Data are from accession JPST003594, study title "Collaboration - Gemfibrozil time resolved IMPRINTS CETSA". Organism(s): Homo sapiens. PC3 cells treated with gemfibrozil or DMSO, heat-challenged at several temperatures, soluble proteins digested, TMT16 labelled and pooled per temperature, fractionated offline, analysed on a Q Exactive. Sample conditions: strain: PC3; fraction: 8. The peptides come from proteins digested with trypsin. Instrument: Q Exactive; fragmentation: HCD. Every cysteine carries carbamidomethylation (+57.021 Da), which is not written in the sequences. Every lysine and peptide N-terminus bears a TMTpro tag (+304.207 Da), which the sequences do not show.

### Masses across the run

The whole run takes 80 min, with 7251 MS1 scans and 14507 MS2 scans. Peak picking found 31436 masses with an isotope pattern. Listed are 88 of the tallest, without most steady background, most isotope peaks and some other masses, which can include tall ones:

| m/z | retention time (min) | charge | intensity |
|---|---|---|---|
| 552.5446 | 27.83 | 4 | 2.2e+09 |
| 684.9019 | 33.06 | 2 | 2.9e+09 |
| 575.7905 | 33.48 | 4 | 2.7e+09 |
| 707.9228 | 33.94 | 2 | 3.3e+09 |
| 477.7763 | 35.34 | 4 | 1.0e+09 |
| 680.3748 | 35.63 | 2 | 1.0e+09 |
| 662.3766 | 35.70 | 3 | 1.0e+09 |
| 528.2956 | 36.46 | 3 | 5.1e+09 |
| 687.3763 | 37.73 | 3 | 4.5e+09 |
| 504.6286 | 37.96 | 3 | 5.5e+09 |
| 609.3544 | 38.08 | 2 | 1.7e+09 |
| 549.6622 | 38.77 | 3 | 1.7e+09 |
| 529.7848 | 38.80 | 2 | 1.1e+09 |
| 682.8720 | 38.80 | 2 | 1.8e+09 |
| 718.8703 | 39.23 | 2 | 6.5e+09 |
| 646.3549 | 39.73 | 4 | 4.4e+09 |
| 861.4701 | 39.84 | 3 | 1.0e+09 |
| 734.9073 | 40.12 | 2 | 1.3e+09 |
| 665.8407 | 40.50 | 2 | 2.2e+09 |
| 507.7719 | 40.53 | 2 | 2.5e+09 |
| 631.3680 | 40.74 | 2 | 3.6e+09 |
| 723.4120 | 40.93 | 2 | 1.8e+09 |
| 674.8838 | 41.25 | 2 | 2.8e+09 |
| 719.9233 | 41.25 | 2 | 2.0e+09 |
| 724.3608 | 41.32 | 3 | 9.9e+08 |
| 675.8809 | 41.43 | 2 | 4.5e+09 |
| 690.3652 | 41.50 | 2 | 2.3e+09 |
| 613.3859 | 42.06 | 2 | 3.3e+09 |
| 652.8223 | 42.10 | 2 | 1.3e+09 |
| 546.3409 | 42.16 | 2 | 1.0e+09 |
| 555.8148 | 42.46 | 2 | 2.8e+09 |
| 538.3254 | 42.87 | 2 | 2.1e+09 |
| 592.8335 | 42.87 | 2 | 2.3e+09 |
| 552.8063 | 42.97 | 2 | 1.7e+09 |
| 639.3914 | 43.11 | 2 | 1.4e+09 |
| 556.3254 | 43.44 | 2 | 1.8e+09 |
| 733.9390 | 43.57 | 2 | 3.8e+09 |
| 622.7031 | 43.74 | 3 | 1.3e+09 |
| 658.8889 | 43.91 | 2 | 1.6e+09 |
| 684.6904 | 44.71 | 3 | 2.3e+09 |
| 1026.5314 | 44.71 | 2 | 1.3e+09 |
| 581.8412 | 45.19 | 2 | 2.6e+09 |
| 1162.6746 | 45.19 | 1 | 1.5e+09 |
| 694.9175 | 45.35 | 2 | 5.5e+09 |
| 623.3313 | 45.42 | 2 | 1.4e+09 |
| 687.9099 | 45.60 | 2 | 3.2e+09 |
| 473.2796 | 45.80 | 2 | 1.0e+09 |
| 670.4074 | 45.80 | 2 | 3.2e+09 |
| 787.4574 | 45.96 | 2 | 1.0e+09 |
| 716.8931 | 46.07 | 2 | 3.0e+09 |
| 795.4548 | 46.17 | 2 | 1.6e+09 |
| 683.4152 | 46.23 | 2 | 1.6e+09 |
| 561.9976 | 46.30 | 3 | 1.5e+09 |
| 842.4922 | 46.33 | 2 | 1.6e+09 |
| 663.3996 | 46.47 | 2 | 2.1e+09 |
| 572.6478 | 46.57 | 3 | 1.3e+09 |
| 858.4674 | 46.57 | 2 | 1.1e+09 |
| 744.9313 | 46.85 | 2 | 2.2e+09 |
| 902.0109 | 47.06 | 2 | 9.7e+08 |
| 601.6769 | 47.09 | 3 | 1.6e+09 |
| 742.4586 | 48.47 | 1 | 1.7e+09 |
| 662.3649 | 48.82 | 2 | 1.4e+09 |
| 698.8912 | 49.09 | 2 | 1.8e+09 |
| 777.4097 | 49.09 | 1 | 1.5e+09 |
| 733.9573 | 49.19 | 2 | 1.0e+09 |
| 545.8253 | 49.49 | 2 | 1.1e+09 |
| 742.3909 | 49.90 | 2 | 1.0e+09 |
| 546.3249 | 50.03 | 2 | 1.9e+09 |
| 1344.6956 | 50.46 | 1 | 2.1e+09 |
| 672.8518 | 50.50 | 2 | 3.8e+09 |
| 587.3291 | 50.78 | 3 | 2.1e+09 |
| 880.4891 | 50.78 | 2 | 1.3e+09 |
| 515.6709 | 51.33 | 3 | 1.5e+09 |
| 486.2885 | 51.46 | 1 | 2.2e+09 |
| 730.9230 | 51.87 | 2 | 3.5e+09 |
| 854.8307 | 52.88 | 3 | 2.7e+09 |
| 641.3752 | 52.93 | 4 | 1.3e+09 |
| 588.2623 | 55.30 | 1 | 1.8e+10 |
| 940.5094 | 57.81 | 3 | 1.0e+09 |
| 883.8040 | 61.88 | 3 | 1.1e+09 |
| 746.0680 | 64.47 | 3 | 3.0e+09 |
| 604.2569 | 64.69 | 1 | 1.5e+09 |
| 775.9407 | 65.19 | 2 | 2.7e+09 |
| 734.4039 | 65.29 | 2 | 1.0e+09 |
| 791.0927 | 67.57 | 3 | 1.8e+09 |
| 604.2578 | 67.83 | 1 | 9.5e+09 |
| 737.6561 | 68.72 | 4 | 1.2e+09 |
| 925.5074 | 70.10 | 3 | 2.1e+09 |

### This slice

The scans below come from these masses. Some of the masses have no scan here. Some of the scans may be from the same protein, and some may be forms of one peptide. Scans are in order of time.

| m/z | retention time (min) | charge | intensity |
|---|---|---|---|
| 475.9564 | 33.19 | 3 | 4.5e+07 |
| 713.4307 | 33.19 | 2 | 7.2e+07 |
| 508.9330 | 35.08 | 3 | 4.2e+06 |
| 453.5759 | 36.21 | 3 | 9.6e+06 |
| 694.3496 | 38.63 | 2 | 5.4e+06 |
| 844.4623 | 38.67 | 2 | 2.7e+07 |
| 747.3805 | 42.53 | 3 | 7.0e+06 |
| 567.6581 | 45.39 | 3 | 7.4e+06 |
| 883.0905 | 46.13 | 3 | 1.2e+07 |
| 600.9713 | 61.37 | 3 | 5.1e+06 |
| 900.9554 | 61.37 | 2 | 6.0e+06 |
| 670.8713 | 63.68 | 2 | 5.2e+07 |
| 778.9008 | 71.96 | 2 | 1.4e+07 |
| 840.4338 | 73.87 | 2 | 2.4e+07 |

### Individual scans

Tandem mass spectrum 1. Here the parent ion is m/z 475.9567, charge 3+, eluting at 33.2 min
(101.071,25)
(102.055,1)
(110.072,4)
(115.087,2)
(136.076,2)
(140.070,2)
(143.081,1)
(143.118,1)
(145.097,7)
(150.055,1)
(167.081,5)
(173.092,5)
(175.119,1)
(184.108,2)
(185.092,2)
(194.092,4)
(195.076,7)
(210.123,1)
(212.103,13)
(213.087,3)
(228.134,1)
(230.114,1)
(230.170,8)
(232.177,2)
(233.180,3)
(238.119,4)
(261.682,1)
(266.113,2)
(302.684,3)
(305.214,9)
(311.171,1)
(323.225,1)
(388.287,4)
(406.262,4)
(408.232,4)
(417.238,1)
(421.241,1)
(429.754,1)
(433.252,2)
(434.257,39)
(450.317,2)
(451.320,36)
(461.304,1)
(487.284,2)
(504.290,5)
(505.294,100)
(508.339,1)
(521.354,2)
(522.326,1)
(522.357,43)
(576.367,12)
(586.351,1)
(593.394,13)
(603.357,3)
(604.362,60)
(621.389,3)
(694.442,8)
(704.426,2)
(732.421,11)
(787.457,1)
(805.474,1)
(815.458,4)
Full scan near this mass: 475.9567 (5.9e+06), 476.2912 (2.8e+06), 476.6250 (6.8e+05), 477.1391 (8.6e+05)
Top hit: EAVQTAAK [confident]
Protein: Aspartyl aminopeptidase (DNPEP, Q9ULA0)
Explained peaks:
451.320,y1
522.357,y2
261.682,y2++
593.394,y3
694.442,y4
434.257,b1
505.294,b2
604.362,b3
732.421,b4
805.474,y5-NH3
487.284,b2-H2O
586.351,b3-H2O
815.458,b5-H2O
406.262,a1
576.367,a3
704.426,a4
115.087,int(AA-CO)
143.081,int(AA)
145.097,int(TA-CO)
173.092,int(TA)
212.103,int(QT-H2O)
228.134,int(VQ)
230.114,int(QT)
101.071,Q immonium
102.055,E immonium
305.214,tag ion

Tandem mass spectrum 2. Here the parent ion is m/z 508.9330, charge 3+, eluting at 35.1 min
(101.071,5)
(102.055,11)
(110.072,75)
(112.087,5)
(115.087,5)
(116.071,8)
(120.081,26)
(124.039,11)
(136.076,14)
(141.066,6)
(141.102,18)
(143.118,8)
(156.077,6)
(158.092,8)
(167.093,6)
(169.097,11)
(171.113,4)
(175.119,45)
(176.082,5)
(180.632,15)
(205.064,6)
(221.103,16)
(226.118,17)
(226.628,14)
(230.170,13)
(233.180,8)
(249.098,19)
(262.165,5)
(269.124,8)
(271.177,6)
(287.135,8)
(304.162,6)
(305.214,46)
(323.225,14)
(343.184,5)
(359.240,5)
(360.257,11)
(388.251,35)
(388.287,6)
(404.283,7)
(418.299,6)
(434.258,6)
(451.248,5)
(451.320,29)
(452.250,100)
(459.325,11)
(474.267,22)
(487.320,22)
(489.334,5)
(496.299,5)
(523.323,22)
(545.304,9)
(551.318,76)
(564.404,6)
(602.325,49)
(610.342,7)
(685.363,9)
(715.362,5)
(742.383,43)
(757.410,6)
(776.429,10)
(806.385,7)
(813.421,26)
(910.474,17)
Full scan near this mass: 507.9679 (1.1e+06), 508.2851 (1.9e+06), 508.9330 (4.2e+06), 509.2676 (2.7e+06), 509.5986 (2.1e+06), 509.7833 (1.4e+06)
Top hit: M[+15.9949]VPAGM[+15.9949]GAGLER [confident]
Protein: Heterogeneous nuclear ribonucleoprotein M (HNRNPM, P52272)
Explained peaks:
175.119,y1
304.162,y2
474.267,y4
545.304,y5
602.325,y6
806.385,y8
452.250,b1
551.318,b2
776.429,b5
158.092,y1-NH3
287.135,y2-NH3
685.363,y7-CH4SO
742.383,y8-CH4SO
813.421,y9-CH4SO
910.474,y10-CH4SO
487.320,b2-CH4SO
523.323,a2
226.118,int(PAG)
102.055,E immonium
112.087,R-NH3 immonium
305.214,tag ion

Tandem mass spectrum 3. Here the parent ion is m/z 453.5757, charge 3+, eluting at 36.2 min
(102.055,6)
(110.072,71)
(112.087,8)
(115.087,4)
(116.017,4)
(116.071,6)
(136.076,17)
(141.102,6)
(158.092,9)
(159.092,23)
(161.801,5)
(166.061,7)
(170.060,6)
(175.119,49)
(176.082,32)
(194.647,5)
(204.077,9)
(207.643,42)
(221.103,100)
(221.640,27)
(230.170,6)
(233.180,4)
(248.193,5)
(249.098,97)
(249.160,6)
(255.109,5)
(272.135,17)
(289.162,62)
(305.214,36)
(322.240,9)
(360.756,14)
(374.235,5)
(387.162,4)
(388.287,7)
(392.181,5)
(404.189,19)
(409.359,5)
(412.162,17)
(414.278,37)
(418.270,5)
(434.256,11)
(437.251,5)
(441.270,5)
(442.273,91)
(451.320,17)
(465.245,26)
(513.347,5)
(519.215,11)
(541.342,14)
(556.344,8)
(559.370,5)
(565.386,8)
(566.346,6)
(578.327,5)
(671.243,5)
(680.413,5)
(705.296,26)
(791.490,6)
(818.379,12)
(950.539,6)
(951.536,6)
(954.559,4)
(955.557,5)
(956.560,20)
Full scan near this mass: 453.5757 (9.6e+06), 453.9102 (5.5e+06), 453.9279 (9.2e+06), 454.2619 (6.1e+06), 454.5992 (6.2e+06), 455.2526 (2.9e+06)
Top hit: HVLWDDNR [confident]
Protein: Protein argonaute-2 (AGO2, Q9UKV8)
Explained peaks:
175.119,y1
289.162,y2
404.189,y3
519.215,y4
705.296,y5
818.379,y6
442.273,b1
221.640,b1++
541.342,b2
158.092,y1-NH3
272.135,y2-NH3
387.162,y3-NH3
414.278,a1
513.347,a2
110.072,H immonium
112.087,R-NH3 immonium
159.092,W immonium
305.214,tag ion

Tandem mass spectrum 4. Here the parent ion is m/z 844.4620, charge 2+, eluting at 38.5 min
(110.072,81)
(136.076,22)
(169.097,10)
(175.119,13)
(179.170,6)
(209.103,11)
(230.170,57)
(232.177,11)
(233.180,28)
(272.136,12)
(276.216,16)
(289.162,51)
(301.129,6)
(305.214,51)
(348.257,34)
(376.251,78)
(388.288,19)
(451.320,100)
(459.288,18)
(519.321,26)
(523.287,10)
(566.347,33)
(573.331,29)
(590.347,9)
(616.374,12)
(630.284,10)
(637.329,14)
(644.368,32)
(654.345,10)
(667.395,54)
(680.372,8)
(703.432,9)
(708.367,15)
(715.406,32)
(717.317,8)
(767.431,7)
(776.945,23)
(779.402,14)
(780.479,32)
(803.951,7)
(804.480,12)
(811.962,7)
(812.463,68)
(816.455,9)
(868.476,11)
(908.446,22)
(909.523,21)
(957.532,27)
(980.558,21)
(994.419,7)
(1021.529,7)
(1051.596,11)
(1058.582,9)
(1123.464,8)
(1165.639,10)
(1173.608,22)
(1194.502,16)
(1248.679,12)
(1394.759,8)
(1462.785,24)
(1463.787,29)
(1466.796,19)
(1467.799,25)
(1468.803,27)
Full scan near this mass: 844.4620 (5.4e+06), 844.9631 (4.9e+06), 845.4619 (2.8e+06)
Top hit: AM[+15.9949]NAAEITDK [confident]
Protein: ADP-ribosylation factor 1 (ARF1, P84077) (or a close relative)
Explained peaks:
451.320,y1
566.347,y2
667.395,y3
780.479,y4
909.523,y5
980.558,y6
1051.596,y7
1165.639,y8
376.251,b1
523.287,b2
637.329,b3
708.367,b4
779.402,b5
908.446,b6
1021.529,b7
1248.679,y9-CH4SO
459.288,b2-CH4SO
573.331,b3-CH4SO
644.368,b4-CH4SO
715.406,b5-CH4SO
957.532,b7-CH4SO
1058.582,b8-CH4SO
1173.608,b9-CH4SO
348.257,a1
680.372,a4
812.463,prec-CH4SO++
305.214,tag ion

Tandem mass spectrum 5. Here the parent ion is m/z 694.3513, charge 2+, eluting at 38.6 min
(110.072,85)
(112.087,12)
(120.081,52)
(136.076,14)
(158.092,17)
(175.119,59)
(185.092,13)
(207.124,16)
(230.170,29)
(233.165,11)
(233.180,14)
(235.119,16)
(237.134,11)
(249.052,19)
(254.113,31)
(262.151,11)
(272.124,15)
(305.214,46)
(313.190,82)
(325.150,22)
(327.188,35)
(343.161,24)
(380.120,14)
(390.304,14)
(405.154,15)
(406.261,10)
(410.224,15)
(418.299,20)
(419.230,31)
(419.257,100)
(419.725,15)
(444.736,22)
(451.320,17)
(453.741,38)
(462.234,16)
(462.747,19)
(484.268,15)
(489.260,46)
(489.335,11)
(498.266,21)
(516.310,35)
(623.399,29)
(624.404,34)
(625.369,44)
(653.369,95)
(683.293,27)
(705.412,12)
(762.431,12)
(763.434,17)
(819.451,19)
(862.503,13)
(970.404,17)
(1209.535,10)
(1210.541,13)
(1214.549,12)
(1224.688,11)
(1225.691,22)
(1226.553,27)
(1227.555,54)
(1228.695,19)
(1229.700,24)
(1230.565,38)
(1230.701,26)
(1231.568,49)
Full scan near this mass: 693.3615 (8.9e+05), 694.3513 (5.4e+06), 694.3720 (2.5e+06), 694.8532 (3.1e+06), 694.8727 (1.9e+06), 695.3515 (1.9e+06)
Top hit: IASENFCSR [confident]
Protein: Serine hydroxymethyltransferase, mitochondrial (SHMT2, P34897)
Explained peaks:
175.119,y1
262.151,y2
683.293,y5
970.404,y8
418.299,b1
489.335,b2
705.412,b4
819.451,b5
158.092,y1-NH3
405.154,y3-NH3
390.304,a1
112.087,R-NH3 immonium
120.081,F immonium
305.214,tag ion

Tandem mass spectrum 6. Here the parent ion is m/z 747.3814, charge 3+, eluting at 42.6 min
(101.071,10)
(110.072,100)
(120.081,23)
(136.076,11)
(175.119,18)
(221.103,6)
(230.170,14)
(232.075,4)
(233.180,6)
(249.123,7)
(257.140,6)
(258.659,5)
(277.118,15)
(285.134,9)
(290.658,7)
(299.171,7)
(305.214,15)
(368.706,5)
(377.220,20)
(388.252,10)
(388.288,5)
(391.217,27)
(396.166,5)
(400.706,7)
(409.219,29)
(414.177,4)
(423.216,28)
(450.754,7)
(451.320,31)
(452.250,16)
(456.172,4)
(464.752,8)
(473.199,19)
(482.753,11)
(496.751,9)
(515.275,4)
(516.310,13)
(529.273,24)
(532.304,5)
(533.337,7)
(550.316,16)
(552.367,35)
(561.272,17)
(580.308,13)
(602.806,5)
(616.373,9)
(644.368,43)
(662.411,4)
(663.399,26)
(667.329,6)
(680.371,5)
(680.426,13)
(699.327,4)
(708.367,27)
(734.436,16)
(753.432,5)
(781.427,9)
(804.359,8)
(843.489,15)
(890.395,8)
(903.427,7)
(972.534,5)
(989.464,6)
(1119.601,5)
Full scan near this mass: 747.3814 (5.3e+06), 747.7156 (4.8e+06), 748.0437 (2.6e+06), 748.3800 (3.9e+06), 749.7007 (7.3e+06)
Top hit: M[+15.9949]QQHFEFEYQTK [confident]
Protein: Asparagine synthetase [glutamine-hydrolyzing] (ASNS, P08243)
Explained peaks:
451.320,y1
552.367,y2
680.426,y3
843.489,y4
972.534,y5
1119.601,y6
452.250,b1
580.308,b2
708.367,b3
423.216,b4++
496.751,b5++
561.272,b6++
699.327,b8++
662.411,y3-H2O
663.399,y3-NH3
516.310,b2-CH4SO
644.368,b3-CH4SO
781.427,b4-CH4SO
680.371,a3
249.123,int(FE-CO)
257.140,int(HF-CO)
277.118,int(FE)
285.134,int(HF)
396.166,int(HFE-H2O)
414.177,int(HFE)
101.071,Q immonium
110.072,H immonium
120.081,F immonium
136.076,Y immonium
305.214,tag ion

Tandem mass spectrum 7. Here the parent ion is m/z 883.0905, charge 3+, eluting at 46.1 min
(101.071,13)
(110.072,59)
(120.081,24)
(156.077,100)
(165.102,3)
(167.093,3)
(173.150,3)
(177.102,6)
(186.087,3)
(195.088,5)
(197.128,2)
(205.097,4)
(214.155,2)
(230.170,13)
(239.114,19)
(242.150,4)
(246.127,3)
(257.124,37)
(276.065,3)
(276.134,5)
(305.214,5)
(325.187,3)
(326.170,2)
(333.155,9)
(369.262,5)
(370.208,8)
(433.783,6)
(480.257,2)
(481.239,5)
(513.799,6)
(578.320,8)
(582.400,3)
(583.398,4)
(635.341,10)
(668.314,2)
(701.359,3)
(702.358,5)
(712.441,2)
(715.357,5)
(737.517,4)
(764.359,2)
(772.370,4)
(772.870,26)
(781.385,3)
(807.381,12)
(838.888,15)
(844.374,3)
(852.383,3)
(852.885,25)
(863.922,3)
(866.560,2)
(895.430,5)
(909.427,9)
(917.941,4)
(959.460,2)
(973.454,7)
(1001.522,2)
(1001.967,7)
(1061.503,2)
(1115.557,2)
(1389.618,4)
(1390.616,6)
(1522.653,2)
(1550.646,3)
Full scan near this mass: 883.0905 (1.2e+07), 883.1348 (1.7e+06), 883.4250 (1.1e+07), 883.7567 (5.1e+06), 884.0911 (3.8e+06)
Top hit: KECENCDCLQGFQLTH [confident]
Protein: Tubulin beta-3 chain (TUBB3, Q13509)
Explained peaks:
156.077,y1
257.124,y2
370.208,y3
702.358,y6
737.517,b1
369.262,b1++
866.560,b2
433.783,b2++
513.799,b3++
578.320,b4++
635.341,b5++
715.357,b6++
772.870,b7++
852.885,b8++
909.427,b9++
973.454,b10++
1001.967,b11++
239.114,y2-H2O
480.257,y4-H2O
481.239,y4-NH3
764.359,b7-NH3++
844.374,b8-NH3++
177.102,int(GF-CO)
186.087,int(QG)
205.097,int(GF)
214.155,int(LQ-CO)
242.150,int(LQ)
276.065,int(CD)
276.134,int(FQ)
333.155,int(QGF)
101.071,Q immonium
110.072,H immonium
120.081,F immonium
305.214,tag ion

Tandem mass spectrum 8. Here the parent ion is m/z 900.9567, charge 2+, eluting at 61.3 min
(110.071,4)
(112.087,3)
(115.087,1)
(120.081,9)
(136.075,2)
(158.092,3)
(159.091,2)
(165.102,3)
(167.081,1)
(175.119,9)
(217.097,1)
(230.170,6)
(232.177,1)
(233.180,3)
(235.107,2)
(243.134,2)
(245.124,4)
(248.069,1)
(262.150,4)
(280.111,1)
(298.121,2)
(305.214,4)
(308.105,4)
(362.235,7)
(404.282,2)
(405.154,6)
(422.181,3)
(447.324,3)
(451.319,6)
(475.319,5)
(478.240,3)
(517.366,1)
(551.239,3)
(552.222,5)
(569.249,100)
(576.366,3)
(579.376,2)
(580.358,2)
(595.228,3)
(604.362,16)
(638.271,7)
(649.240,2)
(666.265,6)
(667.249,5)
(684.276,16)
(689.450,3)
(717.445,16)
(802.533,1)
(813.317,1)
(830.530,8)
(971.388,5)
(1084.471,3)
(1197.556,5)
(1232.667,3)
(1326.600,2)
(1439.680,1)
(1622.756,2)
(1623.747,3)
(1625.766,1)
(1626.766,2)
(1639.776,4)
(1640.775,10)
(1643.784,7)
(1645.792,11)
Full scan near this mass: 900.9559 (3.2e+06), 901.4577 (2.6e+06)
Against scan 5, the neutral mass is about 413.21 Da heavier. Recurring here: scan 5's y1 and y2. Shifted by that mass: scan 5's b5 to 1232.667 (b9 here).
Top hit: GLELIASEN[+0.9840]FCSR [confident]
Protein: Serine hydroxymethyltransferase, mitochondrial (SHMT2, P34897)
Explained peaks:
175.119,y1
262.150,y2
422.181,y3
569.249,y4
684.276,y5
813.317,y6
971.388,y8
1084.471,y9
1197.556,y10
1326.600,y11
1439.680,y12
362.235,b1
475.319,b2
604.362,b3
717.445,b4
830.530,b5
1232.667,b9
158.092,y1-NH3
245.124,y2-NH3
405.154,y3-NH3
551.239,y4-H2O
552.222,y4-NH3
666.265,y5-H2O
667.249,y5-NH3
447.324,a2
576.366,a3
689.450,a4
802.533,a5
243.134,int(LE)
248.069,int(CS)
280.111,int(FC-CO)
308.105,int(FC)
112.087,R-NH3 immonium
120.081,F immonium
305.214,tag ion

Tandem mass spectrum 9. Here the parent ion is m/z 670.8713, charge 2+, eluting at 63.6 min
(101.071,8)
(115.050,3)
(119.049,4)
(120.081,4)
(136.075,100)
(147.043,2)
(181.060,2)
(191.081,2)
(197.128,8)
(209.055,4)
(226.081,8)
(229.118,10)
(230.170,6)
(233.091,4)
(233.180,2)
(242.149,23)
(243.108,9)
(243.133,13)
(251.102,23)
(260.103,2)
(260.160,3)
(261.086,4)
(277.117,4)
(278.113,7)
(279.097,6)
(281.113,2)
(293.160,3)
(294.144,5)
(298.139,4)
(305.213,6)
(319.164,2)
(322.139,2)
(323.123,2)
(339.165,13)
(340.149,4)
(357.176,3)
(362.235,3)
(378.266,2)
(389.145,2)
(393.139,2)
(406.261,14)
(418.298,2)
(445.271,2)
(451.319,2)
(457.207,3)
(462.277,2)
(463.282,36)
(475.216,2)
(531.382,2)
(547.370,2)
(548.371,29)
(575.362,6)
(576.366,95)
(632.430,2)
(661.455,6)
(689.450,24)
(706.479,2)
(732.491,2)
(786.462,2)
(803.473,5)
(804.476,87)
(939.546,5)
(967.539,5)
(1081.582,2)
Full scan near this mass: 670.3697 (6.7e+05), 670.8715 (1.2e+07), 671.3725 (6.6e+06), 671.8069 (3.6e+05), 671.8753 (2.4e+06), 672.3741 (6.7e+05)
Top hit: TGLIDYNQL [confident]
Protein: Serine hydroxymethyltransferase, mitochondrial (SHMT2, P34897)
Explained peaks:
260.160,y2
406.261,b1
463.282,b2
576.366,b3
689.450,b4
804.476,b5
967.539,b6
1081.582,b7
242.149,y2-H2O
243.133,y2-NH3
357.176,y3-NH3
445.271,b2-H2O
786.462,b5-H2O
378.266,a1
548.371,a3
661.455,a4
939.546,a6
229.118,int(ID)
243.108,int(NQ)
251.102,int(DY-CO)
278.113,int(YN)
279.097,int(DY)
393.139,int(DYN)
101.071,Q immonium
136.075,Y immonium
305.213,tag ion

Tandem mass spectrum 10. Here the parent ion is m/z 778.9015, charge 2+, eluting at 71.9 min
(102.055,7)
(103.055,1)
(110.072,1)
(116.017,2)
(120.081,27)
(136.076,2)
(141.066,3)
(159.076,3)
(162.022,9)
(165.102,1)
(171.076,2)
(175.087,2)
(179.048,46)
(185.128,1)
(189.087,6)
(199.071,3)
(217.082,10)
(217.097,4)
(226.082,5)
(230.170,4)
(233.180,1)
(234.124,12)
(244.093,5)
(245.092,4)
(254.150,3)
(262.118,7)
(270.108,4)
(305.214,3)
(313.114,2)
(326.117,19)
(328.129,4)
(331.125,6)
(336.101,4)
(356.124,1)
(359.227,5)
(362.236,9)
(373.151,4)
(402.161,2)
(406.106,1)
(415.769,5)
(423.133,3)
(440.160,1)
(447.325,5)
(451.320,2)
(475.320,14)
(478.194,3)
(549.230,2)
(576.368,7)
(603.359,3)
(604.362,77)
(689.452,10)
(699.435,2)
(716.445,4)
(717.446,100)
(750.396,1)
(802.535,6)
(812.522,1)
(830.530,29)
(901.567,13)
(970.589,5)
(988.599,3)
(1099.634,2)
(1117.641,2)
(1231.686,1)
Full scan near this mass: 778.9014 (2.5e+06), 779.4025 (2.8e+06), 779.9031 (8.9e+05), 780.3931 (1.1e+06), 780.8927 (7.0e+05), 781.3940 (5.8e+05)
Compared with scan 8, the neutral mass is about 244.11 Da lighter. The peaks in common include scan 8's b1, b2, b3, b4 and b5. Shifted by that mass: that scan's y5 to 440.160 (y3 here).
Top hit: GLELIASENFC [confident]
Protein: Serine hydroxymethyltransferase, mitochondrial (SHMT2, P34897)
Explained peaks:
179.048,y1
326.117,y2
440.160,y3
362.236,b1
475.320,b2
604.362,b3
717.446,b4
830.530,b5
901.567,b6
988.599,b7
1117.641,b8
1231.686,b9
423.133,y3-NH3
699.435,b4-H2O
812.522,b5-H2O
970.589,b7-H2O
1099.634,b8-H2O
447.325,a2
576.368,a3
689.452,a4
802.535,a5
141.066,int(AS-H2O)
159.076,int(AS)
185.128,int(IA)
189.087,int(SE-CO)
199.071,int(SE-H2O)
217.082,int(SE)
226.082,int(EN-H2O)
234.124,int(NF-CO)
244.093,int(EN)
262.118,int(NF)
313.114,int(SEN-H2O)
331.125,int(SEN)
402.161,int(ASEN)
478.194,int(SENF)
102.055,E immonium
120.081,F immonium
305.214,tag ion

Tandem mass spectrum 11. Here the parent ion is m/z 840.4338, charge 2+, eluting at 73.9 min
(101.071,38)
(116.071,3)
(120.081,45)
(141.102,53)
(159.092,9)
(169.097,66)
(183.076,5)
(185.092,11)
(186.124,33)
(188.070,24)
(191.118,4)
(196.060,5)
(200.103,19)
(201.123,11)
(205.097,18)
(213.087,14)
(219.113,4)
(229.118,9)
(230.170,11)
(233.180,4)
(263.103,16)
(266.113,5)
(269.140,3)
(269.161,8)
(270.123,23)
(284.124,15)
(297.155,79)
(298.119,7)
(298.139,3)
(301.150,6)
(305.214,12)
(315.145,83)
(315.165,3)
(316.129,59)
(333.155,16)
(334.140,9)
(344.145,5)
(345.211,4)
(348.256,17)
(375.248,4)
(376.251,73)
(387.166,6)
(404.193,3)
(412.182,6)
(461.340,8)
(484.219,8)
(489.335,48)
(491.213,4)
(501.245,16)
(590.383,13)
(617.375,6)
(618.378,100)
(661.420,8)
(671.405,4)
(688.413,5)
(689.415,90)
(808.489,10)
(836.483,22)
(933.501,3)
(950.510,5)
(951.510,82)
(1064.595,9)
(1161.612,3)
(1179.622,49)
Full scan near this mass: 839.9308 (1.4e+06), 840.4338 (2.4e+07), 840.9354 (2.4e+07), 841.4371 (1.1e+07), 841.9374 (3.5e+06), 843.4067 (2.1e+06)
Top hit: ALEAFDLDPAQW [confident]
Protein: Serine hydroxymethyltransferase, mitochondrial (SHMT2, P34897)
Explained peaks:
205.097,y1
333.155,y2
404.193,y3
501.245,y4
376.251,b1
489.335,b2
618.378,b3
689.415,b4
836.483,b5
951.510,b6
1064.595,b7
1179.622,b8
315.145,y2-H2O
316.129,y2-NH3
387.166,y3-NH3
484.219,y4-NH3
671.405,b4-H2O
933.501,b6-H2O
1161.612,b8-H2O
348.256,a1
461.340,a2
590.383,a3
661.420,a4
808.489,a5
141.102,int(PA-CO)
169.097,int(PA)
185.092,int(DP-CO)
191.118,int(AF-CO)
200.103,int(AQ)
201.123,int(DL-CO)
213.087,int(DP)
219.113,int(AF)
229.118,int(DL)
263.103,int(FD)
284.124,int(DPA)
297.155,int(PAQ)
334.140,int(AFD)
344.145,int(DLD)
412.182,int(DPAQ)
491.213,int(FDLD)
101.071,Q immonium
120.081,F immonium
159.092,W immonium
305.214,tag ion

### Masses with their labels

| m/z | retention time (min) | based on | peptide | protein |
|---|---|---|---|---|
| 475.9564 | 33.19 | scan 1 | EAVQTAAK | DNPEP |
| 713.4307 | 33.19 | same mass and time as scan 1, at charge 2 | EAVQTAAK | DNPEP |
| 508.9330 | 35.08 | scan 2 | M[+15.9949]VPAGM[+15.9949]GAGLER | HNRNPM |
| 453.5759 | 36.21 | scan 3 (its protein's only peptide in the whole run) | HVLWDDNR | AGO2 (rests on one peptide) |
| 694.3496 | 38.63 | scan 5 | IASENFCSR | SHMT2 |
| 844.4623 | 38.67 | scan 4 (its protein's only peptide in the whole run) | AM[+15.9949]NAAEITDK | ARF1 (or a close relative) (rests on one peptide) |
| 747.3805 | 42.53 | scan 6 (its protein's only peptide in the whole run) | M[+15.9949]QQHFEFEYQTK | ASNS (rests on one peptide) |
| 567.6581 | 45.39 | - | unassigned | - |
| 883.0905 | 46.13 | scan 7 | KECENCDCLQGFQLTH | TUBB3 |
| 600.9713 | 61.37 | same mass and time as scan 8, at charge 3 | GLELIASEN[+0.9840]FCSR | SHMT2 |
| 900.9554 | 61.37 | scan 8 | GLELIASEN[+0.9840]FCSR | SHMT2 |
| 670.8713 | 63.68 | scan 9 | TGLIDYNQL | SHMT2 |
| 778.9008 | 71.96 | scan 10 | GLELIASENFC | SHMT2 |
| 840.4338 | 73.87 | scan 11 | ALEAFDLDPAQW | SHMT2 |

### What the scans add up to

- Scans 5, 8, 9, 10 and 11: 5 peptides of Serine hydroxymethyltransferase, mitochondrial (SHMT2, P34897). These scans cover residues 70-82, 123-134 and 201-209 of its 504 residues.